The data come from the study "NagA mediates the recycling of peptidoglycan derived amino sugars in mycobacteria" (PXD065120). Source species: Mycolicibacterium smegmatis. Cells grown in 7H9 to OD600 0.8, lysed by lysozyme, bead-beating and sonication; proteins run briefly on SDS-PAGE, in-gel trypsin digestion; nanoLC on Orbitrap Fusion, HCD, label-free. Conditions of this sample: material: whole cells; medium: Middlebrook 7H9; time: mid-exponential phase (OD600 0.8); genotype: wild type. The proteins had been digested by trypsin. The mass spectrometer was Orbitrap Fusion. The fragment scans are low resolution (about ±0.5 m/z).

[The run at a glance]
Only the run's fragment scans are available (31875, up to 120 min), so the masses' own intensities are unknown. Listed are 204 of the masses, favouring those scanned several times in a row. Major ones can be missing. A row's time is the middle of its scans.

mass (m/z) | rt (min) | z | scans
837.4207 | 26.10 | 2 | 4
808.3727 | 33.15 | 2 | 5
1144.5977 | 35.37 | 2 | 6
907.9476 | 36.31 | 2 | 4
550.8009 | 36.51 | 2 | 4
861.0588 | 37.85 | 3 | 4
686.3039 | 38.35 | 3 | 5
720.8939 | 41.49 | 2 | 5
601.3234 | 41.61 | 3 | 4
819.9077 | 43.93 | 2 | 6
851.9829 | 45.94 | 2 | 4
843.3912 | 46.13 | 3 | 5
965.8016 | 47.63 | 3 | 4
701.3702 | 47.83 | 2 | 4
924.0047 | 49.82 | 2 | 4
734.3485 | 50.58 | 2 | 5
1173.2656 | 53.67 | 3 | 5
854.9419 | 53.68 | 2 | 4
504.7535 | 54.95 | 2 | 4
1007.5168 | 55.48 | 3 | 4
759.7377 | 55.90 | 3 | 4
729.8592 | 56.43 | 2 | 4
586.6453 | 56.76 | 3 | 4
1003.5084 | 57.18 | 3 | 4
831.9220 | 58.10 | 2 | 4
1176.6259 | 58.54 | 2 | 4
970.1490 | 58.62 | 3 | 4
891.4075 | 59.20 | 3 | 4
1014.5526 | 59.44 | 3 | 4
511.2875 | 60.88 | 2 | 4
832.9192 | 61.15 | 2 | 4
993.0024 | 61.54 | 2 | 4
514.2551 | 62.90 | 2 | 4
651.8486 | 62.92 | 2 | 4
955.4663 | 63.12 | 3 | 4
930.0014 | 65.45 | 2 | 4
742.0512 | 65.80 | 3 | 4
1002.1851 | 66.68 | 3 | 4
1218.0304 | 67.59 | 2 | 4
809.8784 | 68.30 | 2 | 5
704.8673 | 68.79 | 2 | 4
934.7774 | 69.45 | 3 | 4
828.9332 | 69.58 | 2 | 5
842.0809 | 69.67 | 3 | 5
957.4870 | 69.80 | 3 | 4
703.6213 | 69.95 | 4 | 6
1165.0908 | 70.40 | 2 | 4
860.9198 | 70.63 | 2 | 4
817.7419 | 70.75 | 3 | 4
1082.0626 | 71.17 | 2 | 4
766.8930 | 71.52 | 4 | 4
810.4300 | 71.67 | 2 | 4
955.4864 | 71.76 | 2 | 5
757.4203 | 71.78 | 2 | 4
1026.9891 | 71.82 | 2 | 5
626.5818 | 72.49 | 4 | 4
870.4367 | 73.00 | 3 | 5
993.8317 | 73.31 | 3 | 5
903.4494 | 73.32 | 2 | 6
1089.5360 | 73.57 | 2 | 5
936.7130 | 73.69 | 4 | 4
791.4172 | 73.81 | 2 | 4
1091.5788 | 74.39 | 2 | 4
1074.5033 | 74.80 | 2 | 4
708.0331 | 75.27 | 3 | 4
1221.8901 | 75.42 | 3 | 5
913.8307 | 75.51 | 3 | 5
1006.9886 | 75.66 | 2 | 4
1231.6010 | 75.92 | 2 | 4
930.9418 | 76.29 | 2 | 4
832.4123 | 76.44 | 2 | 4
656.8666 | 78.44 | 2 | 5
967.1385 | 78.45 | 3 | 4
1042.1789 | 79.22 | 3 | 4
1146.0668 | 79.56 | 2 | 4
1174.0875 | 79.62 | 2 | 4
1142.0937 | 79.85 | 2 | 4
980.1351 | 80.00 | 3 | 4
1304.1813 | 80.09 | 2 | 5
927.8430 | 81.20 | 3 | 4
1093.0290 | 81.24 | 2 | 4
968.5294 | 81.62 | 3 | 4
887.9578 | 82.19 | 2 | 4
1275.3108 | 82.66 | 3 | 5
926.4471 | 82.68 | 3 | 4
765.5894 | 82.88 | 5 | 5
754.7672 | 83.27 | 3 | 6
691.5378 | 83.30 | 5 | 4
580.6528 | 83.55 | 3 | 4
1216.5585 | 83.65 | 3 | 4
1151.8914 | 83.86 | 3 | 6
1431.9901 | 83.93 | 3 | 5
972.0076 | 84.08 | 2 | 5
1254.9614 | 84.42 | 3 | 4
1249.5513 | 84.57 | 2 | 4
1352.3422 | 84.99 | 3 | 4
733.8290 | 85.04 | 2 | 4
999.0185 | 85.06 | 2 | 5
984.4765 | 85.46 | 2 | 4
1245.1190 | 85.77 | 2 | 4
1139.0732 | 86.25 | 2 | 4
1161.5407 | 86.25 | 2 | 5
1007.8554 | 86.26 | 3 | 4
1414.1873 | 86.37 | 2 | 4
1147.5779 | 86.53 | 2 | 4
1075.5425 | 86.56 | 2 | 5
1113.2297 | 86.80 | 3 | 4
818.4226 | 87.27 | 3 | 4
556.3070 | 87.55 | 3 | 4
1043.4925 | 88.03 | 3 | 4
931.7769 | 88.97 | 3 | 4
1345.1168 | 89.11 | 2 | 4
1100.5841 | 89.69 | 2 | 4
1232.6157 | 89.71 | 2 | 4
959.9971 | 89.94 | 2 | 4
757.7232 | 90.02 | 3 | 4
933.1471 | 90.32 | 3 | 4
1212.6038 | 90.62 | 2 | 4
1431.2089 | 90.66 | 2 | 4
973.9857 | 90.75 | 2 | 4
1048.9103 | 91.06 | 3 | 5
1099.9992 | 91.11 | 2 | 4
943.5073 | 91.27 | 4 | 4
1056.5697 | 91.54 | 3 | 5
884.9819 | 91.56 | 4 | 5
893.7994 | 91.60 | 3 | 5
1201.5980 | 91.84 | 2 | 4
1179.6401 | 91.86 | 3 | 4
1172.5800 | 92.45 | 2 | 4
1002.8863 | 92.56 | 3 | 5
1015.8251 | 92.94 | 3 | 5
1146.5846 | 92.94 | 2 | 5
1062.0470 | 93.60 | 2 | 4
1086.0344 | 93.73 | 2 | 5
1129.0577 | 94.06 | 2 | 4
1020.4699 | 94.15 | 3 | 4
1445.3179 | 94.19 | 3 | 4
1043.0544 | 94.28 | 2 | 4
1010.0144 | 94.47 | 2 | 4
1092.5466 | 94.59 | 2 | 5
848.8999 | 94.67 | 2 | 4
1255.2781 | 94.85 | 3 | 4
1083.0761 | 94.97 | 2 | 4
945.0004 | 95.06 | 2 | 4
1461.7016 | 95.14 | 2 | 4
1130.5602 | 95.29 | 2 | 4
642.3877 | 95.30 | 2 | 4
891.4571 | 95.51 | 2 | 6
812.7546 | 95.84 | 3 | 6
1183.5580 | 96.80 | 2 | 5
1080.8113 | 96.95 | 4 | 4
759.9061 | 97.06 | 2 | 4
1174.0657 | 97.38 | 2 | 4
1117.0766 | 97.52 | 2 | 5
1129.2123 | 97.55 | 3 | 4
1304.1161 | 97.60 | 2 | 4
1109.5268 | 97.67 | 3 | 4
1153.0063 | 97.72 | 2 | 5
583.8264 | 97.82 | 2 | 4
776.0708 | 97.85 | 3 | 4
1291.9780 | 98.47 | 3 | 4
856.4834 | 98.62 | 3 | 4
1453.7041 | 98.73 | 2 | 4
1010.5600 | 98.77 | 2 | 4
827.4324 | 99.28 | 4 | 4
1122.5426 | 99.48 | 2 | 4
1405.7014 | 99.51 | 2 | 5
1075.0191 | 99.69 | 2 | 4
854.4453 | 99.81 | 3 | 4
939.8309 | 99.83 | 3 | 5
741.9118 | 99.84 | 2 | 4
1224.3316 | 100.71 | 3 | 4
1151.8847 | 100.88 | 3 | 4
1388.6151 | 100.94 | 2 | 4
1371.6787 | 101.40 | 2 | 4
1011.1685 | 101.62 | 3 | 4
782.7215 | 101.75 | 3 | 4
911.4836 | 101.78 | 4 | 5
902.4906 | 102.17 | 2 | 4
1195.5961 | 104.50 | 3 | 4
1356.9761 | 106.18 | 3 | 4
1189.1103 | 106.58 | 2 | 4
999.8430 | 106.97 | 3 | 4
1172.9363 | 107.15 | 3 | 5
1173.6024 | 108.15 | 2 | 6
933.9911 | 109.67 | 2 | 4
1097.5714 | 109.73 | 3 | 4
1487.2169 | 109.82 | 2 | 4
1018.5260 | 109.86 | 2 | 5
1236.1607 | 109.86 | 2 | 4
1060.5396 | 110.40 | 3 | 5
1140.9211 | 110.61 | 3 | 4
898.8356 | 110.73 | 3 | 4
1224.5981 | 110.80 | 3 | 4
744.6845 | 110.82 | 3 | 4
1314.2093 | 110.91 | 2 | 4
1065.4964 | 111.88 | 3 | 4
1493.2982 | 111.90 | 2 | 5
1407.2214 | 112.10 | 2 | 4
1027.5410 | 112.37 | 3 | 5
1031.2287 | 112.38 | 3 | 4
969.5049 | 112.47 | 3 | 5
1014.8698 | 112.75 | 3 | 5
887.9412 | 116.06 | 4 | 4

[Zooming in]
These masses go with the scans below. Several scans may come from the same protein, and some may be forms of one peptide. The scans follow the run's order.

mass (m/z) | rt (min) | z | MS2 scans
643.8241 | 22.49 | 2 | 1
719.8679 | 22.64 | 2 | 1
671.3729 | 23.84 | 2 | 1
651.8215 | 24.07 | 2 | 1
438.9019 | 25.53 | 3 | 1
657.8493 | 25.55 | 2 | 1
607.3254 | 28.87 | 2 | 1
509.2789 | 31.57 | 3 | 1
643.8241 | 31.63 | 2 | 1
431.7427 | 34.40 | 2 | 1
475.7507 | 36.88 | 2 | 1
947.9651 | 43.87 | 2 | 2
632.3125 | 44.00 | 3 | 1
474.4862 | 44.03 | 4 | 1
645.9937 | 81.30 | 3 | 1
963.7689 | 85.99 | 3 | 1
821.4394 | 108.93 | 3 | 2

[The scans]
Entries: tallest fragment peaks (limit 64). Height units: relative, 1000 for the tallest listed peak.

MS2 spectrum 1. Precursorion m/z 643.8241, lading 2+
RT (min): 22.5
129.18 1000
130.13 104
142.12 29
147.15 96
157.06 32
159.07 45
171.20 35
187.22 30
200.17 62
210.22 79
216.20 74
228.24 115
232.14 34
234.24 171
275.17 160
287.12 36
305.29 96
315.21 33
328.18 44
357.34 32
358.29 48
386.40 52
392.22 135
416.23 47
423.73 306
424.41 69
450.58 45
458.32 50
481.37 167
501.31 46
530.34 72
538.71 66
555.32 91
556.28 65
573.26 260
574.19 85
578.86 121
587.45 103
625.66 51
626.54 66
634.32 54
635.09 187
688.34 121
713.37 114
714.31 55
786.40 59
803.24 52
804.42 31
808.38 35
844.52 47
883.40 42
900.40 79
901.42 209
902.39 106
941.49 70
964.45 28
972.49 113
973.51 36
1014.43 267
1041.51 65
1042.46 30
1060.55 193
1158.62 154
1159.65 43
Candidates, best first:
- KVSAGMASYSASK, 0.99
Fragment matches:
147.15	y1+
234.24	y2+
305.29	y3+
392.22	y4+
555.32	y5+
713.37	y7+
357.34	y7++
844.52	y8+
901.42	y9+
972.49	y10+
530.34	y11++
1158.62	y12+
228.24	b2+
315.21	b3+
386.40	b4+
129.18	y1-H2O+
216.20	y2-H2O+
883.40	y9-H2O+
1041.51	y11-H2O+
210.22	b2-H2O+
964.45	b10-H2O+
200.17	a2+
358.29	a4+
635.09	prec-H2O++
902.39	y9+ 13C
973.51	y10+ 13C
1159.65	y12+ 13C

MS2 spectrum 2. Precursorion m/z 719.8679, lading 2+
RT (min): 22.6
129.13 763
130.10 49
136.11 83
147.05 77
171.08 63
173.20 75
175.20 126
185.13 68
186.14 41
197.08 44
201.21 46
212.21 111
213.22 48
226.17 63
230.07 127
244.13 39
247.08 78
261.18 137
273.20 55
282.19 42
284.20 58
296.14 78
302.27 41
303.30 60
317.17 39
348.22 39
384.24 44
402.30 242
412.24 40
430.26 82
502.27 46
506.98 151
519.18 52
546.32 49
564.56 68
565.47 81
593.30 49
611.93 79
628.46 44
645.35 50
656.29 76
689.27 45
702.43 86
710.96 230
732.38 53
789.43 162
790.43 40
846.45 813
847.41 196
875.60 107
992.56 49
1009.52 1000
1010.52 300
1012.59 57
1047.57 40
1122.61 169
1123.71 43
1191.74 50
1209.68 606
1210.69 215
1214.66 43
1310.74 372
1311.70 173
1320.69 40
Candidates, best first:
- KTSIYGGSNEVQR, 0.99
Fragment matches:
175.20	y1+
303.30	y2+
402.30	y3+
645.35	y5+
732.38	y6+
789.43	y7+
846.45	y8+
1009.52	y9+
1122.61	y10+
1209.68	y11+
1310.74	y12+
230.07	b2+
317.17	b3+
430.26	b4+
593.30	b5+
384.24	y3-H2O+
992.56	y9-NH3+
1191.74	y11-H2O+
212.21	b2-H2O+
412.24	b4-H2O+
565.47	a5+
710.96	prec-H2O++
136.11	immonium Y
790.43	y7+ 13C
847.41	y8+ 13C
1010.52	y9+ 13C
1123.71	y10+ 13C
1210.69	y11+ 13C
1311.70	y12+ 13C

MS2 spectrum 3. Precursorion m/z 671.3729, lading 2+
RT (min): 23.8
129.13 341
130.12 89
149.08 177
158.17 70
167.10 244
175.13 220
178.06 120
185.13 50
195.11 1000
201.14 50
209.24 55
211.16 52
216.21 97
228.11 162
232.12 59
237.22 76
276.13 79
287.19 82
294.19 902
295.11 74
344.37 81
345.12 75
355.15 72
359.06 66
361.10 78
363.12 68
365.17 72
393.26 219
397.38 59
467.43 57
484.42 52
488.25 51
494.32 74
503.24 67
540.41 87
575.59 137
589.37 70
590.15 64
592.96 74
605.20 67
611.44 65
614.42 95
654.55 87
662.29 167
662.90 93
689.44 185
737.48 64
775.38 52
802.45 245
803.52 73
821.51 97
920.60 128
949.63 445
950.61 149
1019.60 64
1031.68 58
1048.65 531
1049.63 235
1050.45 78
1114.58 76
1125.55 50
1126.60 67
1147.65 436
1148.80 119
Candidates, best first:
- GHVVFINSGAGRK, 0.99
Fragment matches:
488.25	y5+
689.44	y7+
802.45	y8+
949.63	y9+
1048.65	y10+
1147.65	y11+
195.11	b2+
294.19	b3+
393.26	b4+
540.41	b5+
129.13	y1-H2O+
1031.68	y10-NH3+
178.06	b2-NH3+
276.13	b3-H2O+
167.10	a2+
365.17	a4+
662.29	prec-H2O++
803.52	y8+ 13C
950.61	y9+ 13C
1049.63	y10+ 13C
1148.80	y11+ 13C

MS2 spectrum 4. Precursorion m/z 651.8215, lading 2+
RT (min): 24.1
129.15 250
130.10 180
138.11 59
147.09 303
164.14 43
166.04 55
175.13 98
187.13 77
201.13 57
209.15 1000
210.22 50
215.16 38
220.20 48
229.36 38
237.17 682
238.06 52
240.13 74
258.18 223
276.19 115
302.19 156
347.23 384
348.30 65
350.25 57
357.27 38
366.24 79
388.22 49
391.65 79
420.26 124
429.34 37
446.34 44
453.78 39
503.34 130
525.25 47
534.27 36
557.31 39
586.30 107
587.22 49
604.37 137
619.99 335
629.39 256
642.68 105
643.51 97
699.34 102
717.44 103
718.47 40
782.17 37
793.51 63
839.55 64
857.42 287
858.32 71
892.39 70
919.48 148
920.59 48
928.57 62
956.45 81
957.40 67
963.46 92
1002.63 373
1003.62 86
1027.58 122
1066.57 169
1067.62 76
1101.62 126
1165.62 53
Candidates, best first:
- HVM[Oxidation]SDITGVAEK, 0.99
Fragment matches:
147.09	y1+
276.19	y2+
347.23	y3+
446.34	y4+
503.34	y5+
604.37	y6+
717.44	y7+
919.48	y9+
1066.57	y10+
1165.62	y11+
237.17	b2+
586.30	b5+
699.34	b6+
857.42	b8+
956.45	b9+
1027.58	b10+
129.15	y1-H2O+
258.18	y2-H2O+
366.24	b3-H2O+
839.55	b8-H2O+
209.15	a2+
928.57	a9+
642.68	prec-H2O++
587.22	b5+ 13C
718.47	y7+ 13C
858.32	b8+ 13C
920.59	y9+ 13C
1067.62	y10+ 13C

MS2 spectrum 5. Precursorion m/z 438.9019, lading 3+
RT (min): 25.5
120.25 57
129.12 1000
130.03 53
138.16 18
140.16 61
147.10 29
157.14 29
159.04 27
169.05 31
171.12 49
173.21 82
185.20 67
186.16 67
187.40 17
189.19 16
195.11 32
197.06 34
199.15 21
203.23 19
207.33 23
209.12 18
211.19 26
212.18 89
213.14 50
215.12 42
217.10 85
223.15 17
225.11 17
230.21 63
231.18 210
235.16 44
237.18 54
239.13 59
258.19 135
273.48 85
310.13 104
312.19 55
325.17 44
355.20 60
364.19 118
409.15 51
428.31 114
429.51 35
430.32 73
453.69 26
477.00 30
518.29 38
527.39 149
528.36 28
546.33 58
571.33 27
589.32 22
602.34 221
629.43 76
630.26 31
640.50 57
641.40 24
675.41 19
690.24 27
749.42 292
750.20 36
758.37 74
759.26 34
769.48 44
Candidates, best first:
- DGHVHEIVVRPG, 0.99
Fragment matches:
173.21	y2+
428.31	y4+
527.39	y5+
640.50	y6+
769.48	y7+
310.13	b3+
546.33	b5+
675.41	b6+
429.51	y4+ 13C
641.40	y6+ 13C

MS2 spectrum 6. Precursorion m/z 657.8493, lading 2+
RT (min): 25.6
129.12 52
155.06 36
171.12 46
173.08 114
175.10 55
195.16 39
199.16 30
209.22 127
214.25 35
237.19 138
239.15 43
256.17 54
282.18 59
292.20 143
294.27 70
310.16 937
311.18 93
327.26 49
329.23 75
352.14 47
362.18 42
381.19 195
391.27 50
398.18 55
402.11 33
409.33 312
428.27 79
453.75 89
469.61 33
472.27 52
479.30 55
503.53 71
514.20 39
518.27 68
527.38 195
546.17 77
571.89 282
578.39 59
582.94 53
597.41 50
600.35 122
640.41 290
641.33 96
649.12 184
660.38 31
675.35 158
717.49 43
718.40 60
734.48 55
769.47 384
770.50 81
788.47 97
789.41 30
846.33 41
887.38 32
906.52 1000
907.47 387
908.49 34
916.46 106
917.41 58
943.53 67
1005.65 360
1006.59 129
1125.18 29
Same neutral mass as scan 5, at another charge and at about the same time. Recurring here: scan 5's b3+, b5+, b6+, y4+, y5+, y6+ and y7+.
Candidates, best first:
- DGHVHEIVVRPG, 0.99
Fragment matches:
329.23	y3+
428.27	y4+
527.38	y5+
640.41	y6+
769.47	y7+
906.52	y8+
453.75	y8++
1005.65	y9+
600.35	y11++
310.16	b3+
409.33	b4+
546.17	b5+
675.35	b6+
788.47	b7+
887.38	b8+
292.20	b3-H2O+
391.27	b4-H2O+
282.18	a3+
381.19	a4+
518.27	a5+
173.08	y2+ or b2+
571.89	y10++ or b10++
649.12	prec-H2O++
641.33	y6+ 13C
770.50	y7+ 13C
789.41	b7+ 13C
907.47	y8+ 13C
1006.59	y9+ 13C

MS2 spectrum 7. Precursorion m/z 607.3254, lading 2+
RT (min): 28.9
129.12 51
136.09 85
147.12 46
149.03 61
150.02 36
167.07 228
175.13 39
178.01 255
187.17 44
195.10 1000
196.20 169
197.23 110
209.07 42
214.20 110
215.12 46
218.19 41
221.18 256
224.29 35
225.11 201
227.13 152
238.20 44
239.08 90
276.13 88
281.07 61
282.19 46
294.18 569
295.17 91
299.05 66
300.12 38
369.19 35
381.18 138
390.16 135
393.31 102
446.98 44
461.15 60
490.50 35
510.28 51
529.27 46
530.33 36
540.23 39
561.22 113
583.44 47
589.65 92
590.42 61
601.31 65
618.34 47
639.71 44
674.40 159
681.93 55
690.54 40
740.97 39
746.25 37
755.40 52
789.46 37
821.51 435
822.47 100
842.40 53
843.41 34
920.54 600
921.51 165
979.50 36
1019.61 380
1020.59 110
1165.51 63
Relative to scan 3, this peptide measures about 128.10 Da lighter. Shared peaks include scan 3's b2+, b3+, b4+ and b5+. Moved by the same mass: scan 3's y7+ to 561.22 (y6+ here), y8+ to 674.40 (y7+ here), y9+ to 821.51 (y8+ here), y10+ to 920.54 (y9+ here), y11+ to 1019.61 (y10+ here).
Candidates, best first:
- GHVVFINSGAGR, 0.99
Fragment matches:
175.13	y1+
561.22	y6+
674.40	y7+
821.51	y8+
920.54	y9+
1019.61	y10+
510.28	y10++
195.10	b2+
294.18	b3+
393.31	b4+
540.23	b5+
214.20	y2-H2O+
276.13	b3-H2O+
167.07	a2+
822.47	y8+ 13C
921.51	y9+ 13C
1020.59	y10+ 13C

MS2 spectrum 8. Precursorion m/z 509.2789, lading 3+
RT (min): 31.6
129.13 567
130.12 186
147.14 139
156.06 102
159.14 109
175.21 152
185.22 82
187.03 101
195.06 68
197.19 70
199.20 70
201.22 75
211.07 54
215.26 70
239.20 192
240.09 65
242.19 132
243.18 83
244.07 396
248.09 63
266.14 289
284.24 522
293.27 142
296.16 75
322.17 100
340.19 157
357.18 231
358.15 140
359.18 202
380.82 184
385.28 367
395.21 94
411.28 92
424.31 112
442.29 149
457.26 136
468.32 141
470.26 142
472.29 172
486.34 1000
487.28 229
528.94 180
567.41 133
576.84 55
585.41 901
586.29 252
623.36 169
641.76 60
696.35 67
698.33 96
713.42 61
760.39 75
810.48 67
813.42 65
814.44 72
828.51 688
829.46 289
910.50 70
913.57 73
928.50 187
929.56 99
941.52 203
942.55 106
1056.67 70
Candidates, best first:
- GGELLKDDIVTTHK, 0.99
Fragment matches:
147.14	y1+
284.24	y2+
385.28	y3+
486.34	y4+
585.41	y5+
293.27	y5++
698.33	y6+
813.42	y7+
928.50	y8+
1056.67	y9+
528.94	y9++
641.76	y11++
244.07	b3+
357.18	b4+
470.26	b5+
713.42	b7+
828.51	b8+
941.52	b9+
129.13	y1-H2O+
468.32	y4-H2O+
567.41	y5-H2O+
910.50	y8-H2O+
696.35	b7-NH3+
810.48	b8-H2O+
442.29	a5+
487.28	y4+ 13C
586.29	y5+ 13C
829.46	b8+ 13C
929.56	y8+ 13C
942.55	b9+ 13C

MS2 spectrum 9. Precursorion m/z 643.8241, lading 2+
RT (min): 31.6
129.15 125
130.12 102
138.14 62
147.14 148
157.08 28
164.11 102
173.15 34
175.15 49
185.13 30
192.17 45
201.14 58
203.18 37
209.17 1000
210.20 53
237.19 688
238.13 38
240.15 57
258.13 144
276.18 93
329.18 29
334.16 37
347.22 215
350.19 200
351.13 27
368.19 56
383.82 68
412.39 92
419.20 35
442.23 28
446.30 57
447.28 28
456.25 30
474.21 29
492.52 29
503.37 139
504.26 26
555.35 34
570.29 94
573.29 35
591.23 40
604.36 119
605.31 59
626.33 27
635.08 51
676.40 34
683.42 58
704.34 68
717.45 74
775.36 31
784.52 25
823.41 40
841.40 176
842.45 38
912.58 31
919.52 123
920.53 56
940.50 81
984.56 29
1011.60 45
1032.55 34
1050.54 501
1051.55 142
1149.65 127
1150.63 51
Against scan 4, the neutral mass is about 15.99 Da lighter. The peaks in common include scan 4's y1+, y2+, y3+, y4+, y5+, y6+, y7+ and y9+. Moved by the same mass: scan 4's b5+ to 570.29, b6+ to 683.42, b8+ to 841.40, b9+ to 940.50, b10+ to 1011.60.
Candidates, best first:
- HVMSDITGVAEK, 0.99
Fragment matches:
147.14	y1+
276.18	y2+
347.22	y3+
446.30	y4+
503.37	y5+
604.36	y6+
717.45	y7+
919.52	y9+
1050.54	y10+
1149.65	y11+
237.19	b2+
368.19	b3+
570.29	b5+
683.42	b6+
784.52	b7+
841.40	b8+
940.50	b9+
1011.60	b10+
129.15	y1-H2O+
258.13	y2-H2O+
329.18	y3-H2O+
1032.55	y10-H2O+
350.19	b3-H2O+
823.41	b8-H2O+
412.39	b8-H2O++
209.17	a2+
504.26	y5+ 13C
605.31	y6+ 13C
842.45	b8+ 13C
920.53	y9+ 13C
1051.55	y10+ 13C
1150.63	y11+ 13C

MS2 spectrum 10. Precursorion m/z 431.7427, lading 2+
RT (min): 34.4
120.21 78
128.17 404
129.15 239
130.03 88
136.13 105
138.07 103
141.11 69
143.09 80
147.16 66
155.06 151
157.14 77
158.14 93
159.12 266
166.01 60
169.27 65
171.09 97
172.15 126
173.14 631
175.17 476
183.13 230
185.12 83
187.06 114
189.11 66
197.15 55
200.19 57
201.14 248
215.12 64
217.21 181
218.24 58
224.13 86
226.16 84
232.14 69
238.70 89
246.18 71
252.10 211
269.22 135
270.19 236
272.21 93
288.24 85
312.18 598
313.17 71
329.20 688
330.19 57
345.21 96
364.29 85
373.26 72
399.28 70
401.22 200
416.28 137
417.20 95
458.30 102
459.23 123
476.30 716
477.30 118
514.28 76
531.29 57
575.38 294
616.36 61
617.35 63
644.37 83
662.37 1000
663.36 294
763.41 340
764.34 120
Candidates, best first:
- VTSVFPGR, 0.99
Fragment matches:
175.17	y1+
232.14	y2+
329.20	y3+
476.30	y4+
238.70	y4++
575.38	y5+
662.37	y6+
763.41	y7+
201.14	b2+
157.14	y1-H2O+
158.14	y1-NH3+
215.12	y2-NH3+
312.18	y3-NH3+
459.23	y4-NH3+
644.37	y6-H2O+
373.26	y7-H2O++
183.13	b2-H2O+
270.19	b3-H2O+
173.14	a2+
288.24	b3+ or y5++
120.21	immonium F
477.30	y4+ 13C
663.36	y6+ 13C
764.34	y7+ 13C

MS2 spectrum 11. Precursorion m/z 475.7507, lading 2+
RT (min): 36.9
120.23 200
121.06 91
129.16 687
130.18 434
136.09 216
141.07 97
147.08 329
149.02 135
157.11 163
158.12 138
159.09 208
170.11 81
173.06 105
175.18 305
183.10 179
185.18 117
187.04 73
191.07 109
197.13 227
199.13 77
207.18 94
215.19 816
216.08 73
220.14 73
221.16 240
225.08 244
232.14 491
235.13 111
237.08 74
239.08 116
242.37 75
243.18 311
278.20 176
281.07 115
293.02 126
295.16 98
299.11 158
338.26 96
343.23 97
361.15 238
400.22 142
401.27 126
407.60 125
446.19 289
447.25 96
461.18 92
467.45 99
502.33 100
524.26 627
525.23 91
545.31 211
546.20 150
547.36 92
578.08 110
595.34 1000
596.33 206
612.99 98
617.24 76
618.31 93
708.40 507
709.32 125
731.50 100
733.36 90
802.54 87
Candidates, best first:
- ELIAYEGR, 0.99
Fragment matches:
175.18	y1+
232.14	y2+
361.15	y3+
524.26	y4+
595.34	y5+
708.40	y6+
243.18	b2+
157.11	y1-H2O+
343.23	y3-H2O+
225.08	b2-H2O+
338.26	b3-H2O+
215.19	a2+
136.09	immonium Y
525.23	y4+ 13C
596.33	y5+ 13C
709.32	y6+ 13C

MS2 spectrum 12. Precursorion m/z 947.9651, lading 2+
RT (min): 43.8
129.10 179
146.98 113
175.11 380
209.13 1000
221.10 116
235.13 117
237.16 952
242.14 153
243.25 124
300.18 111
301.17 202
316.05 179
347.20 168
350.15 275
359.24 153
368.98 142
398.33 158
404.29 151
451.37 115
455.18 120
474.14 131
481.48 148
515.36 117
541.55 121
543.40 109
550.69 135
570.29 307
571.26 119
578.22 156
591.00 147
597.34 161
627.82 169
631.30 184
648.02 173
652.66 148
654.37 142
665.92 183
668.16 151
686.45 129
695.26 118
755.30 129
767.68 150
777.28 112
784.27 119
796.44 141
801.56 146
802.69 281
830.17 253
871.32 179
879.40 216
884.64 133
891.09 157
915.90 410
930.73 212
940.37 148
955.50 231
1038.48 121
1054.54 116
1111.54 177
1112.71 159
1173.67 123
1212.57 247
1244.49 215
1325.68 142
Compared with scan 9, the neutral mass is about 608.28 Da heavier. Recurring here: scan 9's b2+, b5+, b7+ and b9+. Shifted by that mass: that scan's y1+ to 755.30 (y5+ here), y3+ to 955.50 (y7+ here), y4+ to 1054.54 (y8+ here), y5+ to 1111.54 (y9+ here), y6+ to 1212.57 (y10+ here).
Candidates, best first:
- HVMSDITGVAEKEWHR, 0.99
Fragment matches:
175.11	y1+
755.30	y5+
955.50	y7+
1054.54	y8+
1111.54	y9+
1212.57	y10+
1325.68	y11+
830.17	y14++
879.40	y15++
237.16	b2+
455.18	b4+
570.29	b5+
784.27	b7+
940.37	b9+
350.15	b3-H2O+
209.13	a2+
571.26	b5+ 13C

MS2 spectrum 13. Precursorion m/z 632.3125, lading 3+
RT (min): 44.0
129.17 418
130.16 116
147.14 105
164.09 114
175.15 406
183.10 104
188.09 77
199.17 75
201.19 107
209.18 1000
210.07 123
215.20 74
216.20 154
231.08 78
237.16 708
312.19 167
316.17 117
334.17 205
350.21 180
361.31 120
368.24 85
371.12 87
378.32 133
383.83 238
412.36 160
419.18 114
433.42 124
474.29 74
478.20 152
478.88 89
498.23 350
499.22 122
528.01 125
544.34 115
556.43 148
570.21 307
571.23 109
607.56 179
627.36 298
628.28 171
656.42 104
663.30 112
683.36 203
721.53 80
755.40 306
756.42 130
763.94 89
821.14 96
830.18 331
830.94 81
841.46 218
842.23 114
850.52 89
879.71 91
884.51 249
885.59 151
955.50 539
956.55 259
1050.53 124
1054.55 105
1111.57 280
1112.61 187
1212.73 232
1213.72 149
The same neutral mass as scan 12, in a different charge state and at about the same time. Shared peaks include that scan's y1+, y5+, y7+, y8+, y9+, y10+, y14++ and y15++.
Candidates, best first:
- HVMSDITGVAEKEWHR, 0.99
Fragment matches:
175.15	y1+
312.19	y2+
498.23	y3+
627.36	y4+
755.40	y5+
378.32	y5++
884.51	y6+
955.50	y7+
1054.55	y8+
528.01	y8++
1111.57	y9+
556.43	y9++
1212.73	y10+
663.30	y11++
830.18	y14++
879.71	y15++
237.16	b2+
368.24	b3+
570.21	b5+
683.36	b6+
841.46	b8+
350.21	b3-H2O+
412.36	b8-H2O++
209.18	a2+
499.22	y3+ 13C
571.23	b5+ 13C
756.42	y5+ 13C
885.59	y6+ 13C
956.55	y7+ 13C
1112.61	y9+ 13C
1213.72	y10+ 13C

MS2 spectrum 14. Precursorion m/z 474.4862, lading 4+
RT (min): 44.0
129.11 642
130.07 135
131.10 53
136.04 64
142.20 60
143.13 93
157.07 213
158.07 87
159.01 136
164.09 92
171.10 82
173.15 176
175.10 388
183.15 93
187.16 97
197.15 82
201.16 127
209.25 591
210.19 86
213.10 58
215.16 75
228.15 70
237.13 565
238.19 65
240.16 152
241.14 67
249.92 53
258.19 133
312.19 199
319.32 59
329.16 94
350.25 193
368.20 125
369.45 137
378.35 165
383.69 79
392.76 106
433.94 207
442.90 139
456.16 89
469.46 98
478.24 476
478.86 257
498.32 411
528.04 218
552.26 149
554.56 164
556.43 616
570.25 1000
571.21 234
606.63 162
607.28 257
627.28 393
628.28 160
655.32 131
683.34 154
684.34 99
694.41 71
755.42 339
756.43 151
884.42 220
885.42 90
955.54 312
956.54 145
Same neutral mass as scan 13, at another charge and at about the same time. The peaks in common include scan 13's y3+, y4+, y5+, y5++, y6+, y7+, y8++ and y9++.
Candidates, best first:
- HVMSDITGVAEKEWHR, 0.99
Fragment matches:
175.10	y1+
312.19	y2+
498.32	y3+
249.92	y3++
627.28	y4+
755.42	y5+
378.35	y5++
884.42	y6+
955.54	y7+
478.24	y7++
528.04	y8++
556.43	y9++
607.28	y10++
237.13	b2+
368.20	b3+
228.15	b4++
570.25	b5+
683.34	b6+
392.76	b7++
350.25	b3-H2O+
552.26	b5-H2O+
209.25	a2+
157.07	y1-H2O+ or y2++
442.90	y6++ or y11+++
159.01	immonium W
571.21	b5+ 13C
628.28	y4+ 13C
756.43	y5+ 13C
885.42	y6+ 13C
956.54	y7+ 13C

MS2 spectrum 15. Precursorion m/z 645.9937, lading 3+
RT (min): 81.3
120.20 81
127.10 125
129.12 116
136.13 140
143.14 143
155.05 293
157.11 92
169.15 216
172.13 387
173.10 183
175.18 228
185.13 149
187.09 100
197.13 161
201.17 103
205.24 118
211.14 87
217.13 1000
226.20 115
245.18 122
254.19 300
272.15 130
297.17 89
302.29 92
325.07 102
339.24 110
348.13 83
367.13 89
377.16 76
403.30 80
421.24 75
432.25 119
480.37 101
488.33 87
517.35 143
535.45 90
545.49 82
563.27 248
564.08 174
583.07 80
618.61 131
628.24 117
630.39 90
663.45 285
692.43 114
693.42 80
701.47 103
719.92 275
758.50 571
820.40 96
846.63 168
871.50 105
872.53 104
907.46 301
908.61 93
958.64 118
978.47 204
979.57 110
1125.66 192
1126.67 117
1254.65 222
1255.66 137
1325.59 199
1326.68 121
Candidates, best first:
- MIGPVIAEFASQEMKER, 0.99
Fragment matches:
175.18	y1+
432.25	y3+
692.43	y5+
820.40	y6+
907.46	y7+
978.47	y8+
1125.66	y9+
1254.65	y10+
1325.59	y11+
663.45	y11++
719.92	y12++
846.63	y15++
245.18	b2+
302.29	b3+
958.64	b9+
157.11	y1-H2O+
217.13	a2+
563.27	y4+ or y9++
120.20	immonium F
908.61	y7+ 13C
979.57	y8+ 13C
1126.67	y9+ 13C
1255.66	y10+ 13C
1326.68	y11+ 13C

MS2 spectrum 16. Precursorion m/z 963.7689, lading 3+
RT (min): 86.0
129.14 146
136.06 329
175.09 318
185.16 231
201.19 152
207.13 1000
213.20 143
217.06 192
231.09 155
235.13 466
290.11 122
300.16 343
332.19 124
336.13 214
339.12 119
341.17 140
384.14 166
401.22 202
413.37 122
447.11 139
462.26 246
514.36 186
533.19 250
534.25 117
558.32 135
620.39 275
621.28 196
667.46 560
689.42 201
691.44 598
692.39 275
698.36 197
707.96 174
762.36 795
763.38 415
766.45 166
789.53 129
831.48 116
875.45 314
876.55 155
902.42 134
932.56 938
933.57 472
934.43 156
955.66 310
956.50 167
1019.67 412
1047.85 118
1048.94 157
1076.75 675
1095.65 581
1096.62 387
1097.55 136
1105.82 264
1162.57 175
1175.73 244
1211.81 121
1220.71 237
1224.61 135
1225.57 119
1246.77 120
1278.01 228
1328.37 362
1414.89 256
Candidates, best first:
- SFTDDDDALRQANDTEYGLAASAWTR, 0.99
Fragment matches:
175.09	y1+
462.26	y3+
533.19	y4+
620.39	y5+
691.44	y6+
762.36	y7+
875.45	y8+
932.56	y9+
1095.65	y10+
1224.61	y11+
955.66	y17++
1047.85	y19++
1162.57	y21++
1278.01	y23++
1328.37	y24++
235.13	b2+
336.13	b3+
341.17	b6++
207.13	a2+
136.06	immonium Y
534.25	y4+ 13C
692.39	y6+ 13C
763.38	y7+ 13C
876.55	y8+ 13C
933.57	y9+ 13C
1096.62	y10+ 13C
1225.57	y11+ 13C

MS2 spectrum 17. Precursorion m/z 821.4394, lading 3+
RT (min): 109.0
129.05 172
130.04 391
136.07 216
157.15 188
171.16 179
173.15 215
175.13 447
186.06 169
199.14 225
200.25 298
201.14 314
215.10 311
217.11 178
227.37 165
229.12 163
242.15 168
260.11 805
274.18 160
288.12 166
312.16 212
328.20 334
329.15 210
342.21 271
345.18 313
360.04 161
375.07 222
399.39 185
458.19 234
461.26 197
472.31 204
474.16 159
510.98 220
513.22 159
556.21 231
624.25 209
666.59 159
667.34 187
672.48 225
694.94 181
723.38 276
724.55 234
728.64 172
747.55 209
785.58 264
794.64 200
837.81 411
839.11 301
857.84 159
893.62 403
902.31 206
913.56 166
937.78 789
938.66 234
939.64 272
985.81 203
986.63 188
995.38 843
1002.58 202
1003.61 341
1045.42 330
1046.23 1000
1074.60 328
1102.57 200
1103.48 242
Candidates, best first:
- KELDDPLFTRTASGLAFTPGGLR, 0.90
Fragment matches:
175.13	y1+
288.12	y2+
345.18	y3+
173.15	y3++
747.55	y7+
624.25	y13++
1103.48	y21++
130.04	b2++
186.06	b3++
157.15	y1-H2O+
913.56	y9-H2O+

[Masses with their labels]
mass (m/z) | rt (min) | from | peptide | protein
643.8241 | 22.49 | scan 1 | KVSAGMASYSASK | Short-chain dehydrogenase/reductase SDR (I7GGS2)
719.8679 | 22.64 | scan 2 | KTSIYGGSNEVQR | Acyl-CoA dehydrogenase (I7FN87)
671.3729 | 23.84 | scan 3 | GHVVFINSGAGRK | Short-chain dehydrogenase/reductase SDR (I7GGS2)
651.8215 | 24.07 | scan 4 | HVM[Oxidation]SDITGVAEK | Betaine-aldehyde dehydrogenase (I7FYK1)
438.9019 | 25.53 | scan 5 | DGHVHEIVVRPG | Short-chain dehydrogenase/reductase SDR (I7GGS2)
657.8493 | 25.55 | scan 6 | DGHVHEIVVRPG | Short-chain dehydrogenase/reductase SDR (I7GGS2)
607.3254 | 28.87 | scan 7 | GHVVFINSGAGR | Short-chain dehydrogenase/reductase SDR (I7GGS2)
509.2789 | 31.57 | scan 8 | GGELLKDDIVTTHK | Acyl-CoA dehydrogenase (I7FN87)
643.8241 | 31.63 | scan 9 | HVMSDITGVAEK | Betaine-aldehyde dehydrogenase (I7FYK1)
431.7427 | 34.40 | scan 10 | VTSVFPGR | Short-chain dehydrogenase/reductase SDR (I7GGS2)
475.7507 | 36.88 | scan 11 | ELIAYEGR | Short-chain dehydrogenase/reductase SDR (I7GGS2)
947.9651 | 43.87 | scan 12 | HVMSDITGVAEKEWHR | Betaine-aldehyde dehydrogenase (I7FYK1)
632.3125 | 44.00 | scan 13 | HVMSDITGVAEKEWHR | Betaine-aldehyde dehydrogenase (I7FYK1)
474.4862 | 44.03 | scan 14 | HVMSDITGVAEKEWHR | Betaine-aldehyde dehydrogenase (I7FYK1)
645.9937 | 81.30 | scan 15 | MIGPVIAEFASQEMKER | Acyl-CoA dehydrogenase (I7FN87)
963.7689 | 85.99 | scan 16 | SFTDDDDALRQANDTEYGLAASAWTR | Betaine-aldehyde dehydrogenase (I7FYK1)
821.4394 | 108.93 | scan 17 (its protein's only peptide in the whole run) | KELDDPLFTRTASGLAFTPGGLR | LysR-family transcriptional regulator (I7G2A3) (rests on one peptide)

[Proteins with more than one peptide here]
- Scans 1, 3, 5, 6, 7, 10 and 11: 6 peptides of Short-chain dehydrogenase/reductase SDR (MSMEI_6728, I7GGS2). These scans cover residues 119-143, 162-169, 177-184 and 210-221 of its 221 residues.
- Scans 2, 8 and 15: 3 peptides of Acyl-CoA dehydrogenase (MSMEI_6339, I7FN87). These scans cover residues 35-48, 96-112 and 363-375 of its 385 residues.
- Scans 4, 9, 12, 13, 14 and 16: 3 peptides of Betaine-aldehyde dehydrogenase (MSMEI_1625, I7FYK1). These scans cover residues 393-418 and 474-489 of its 495 residues.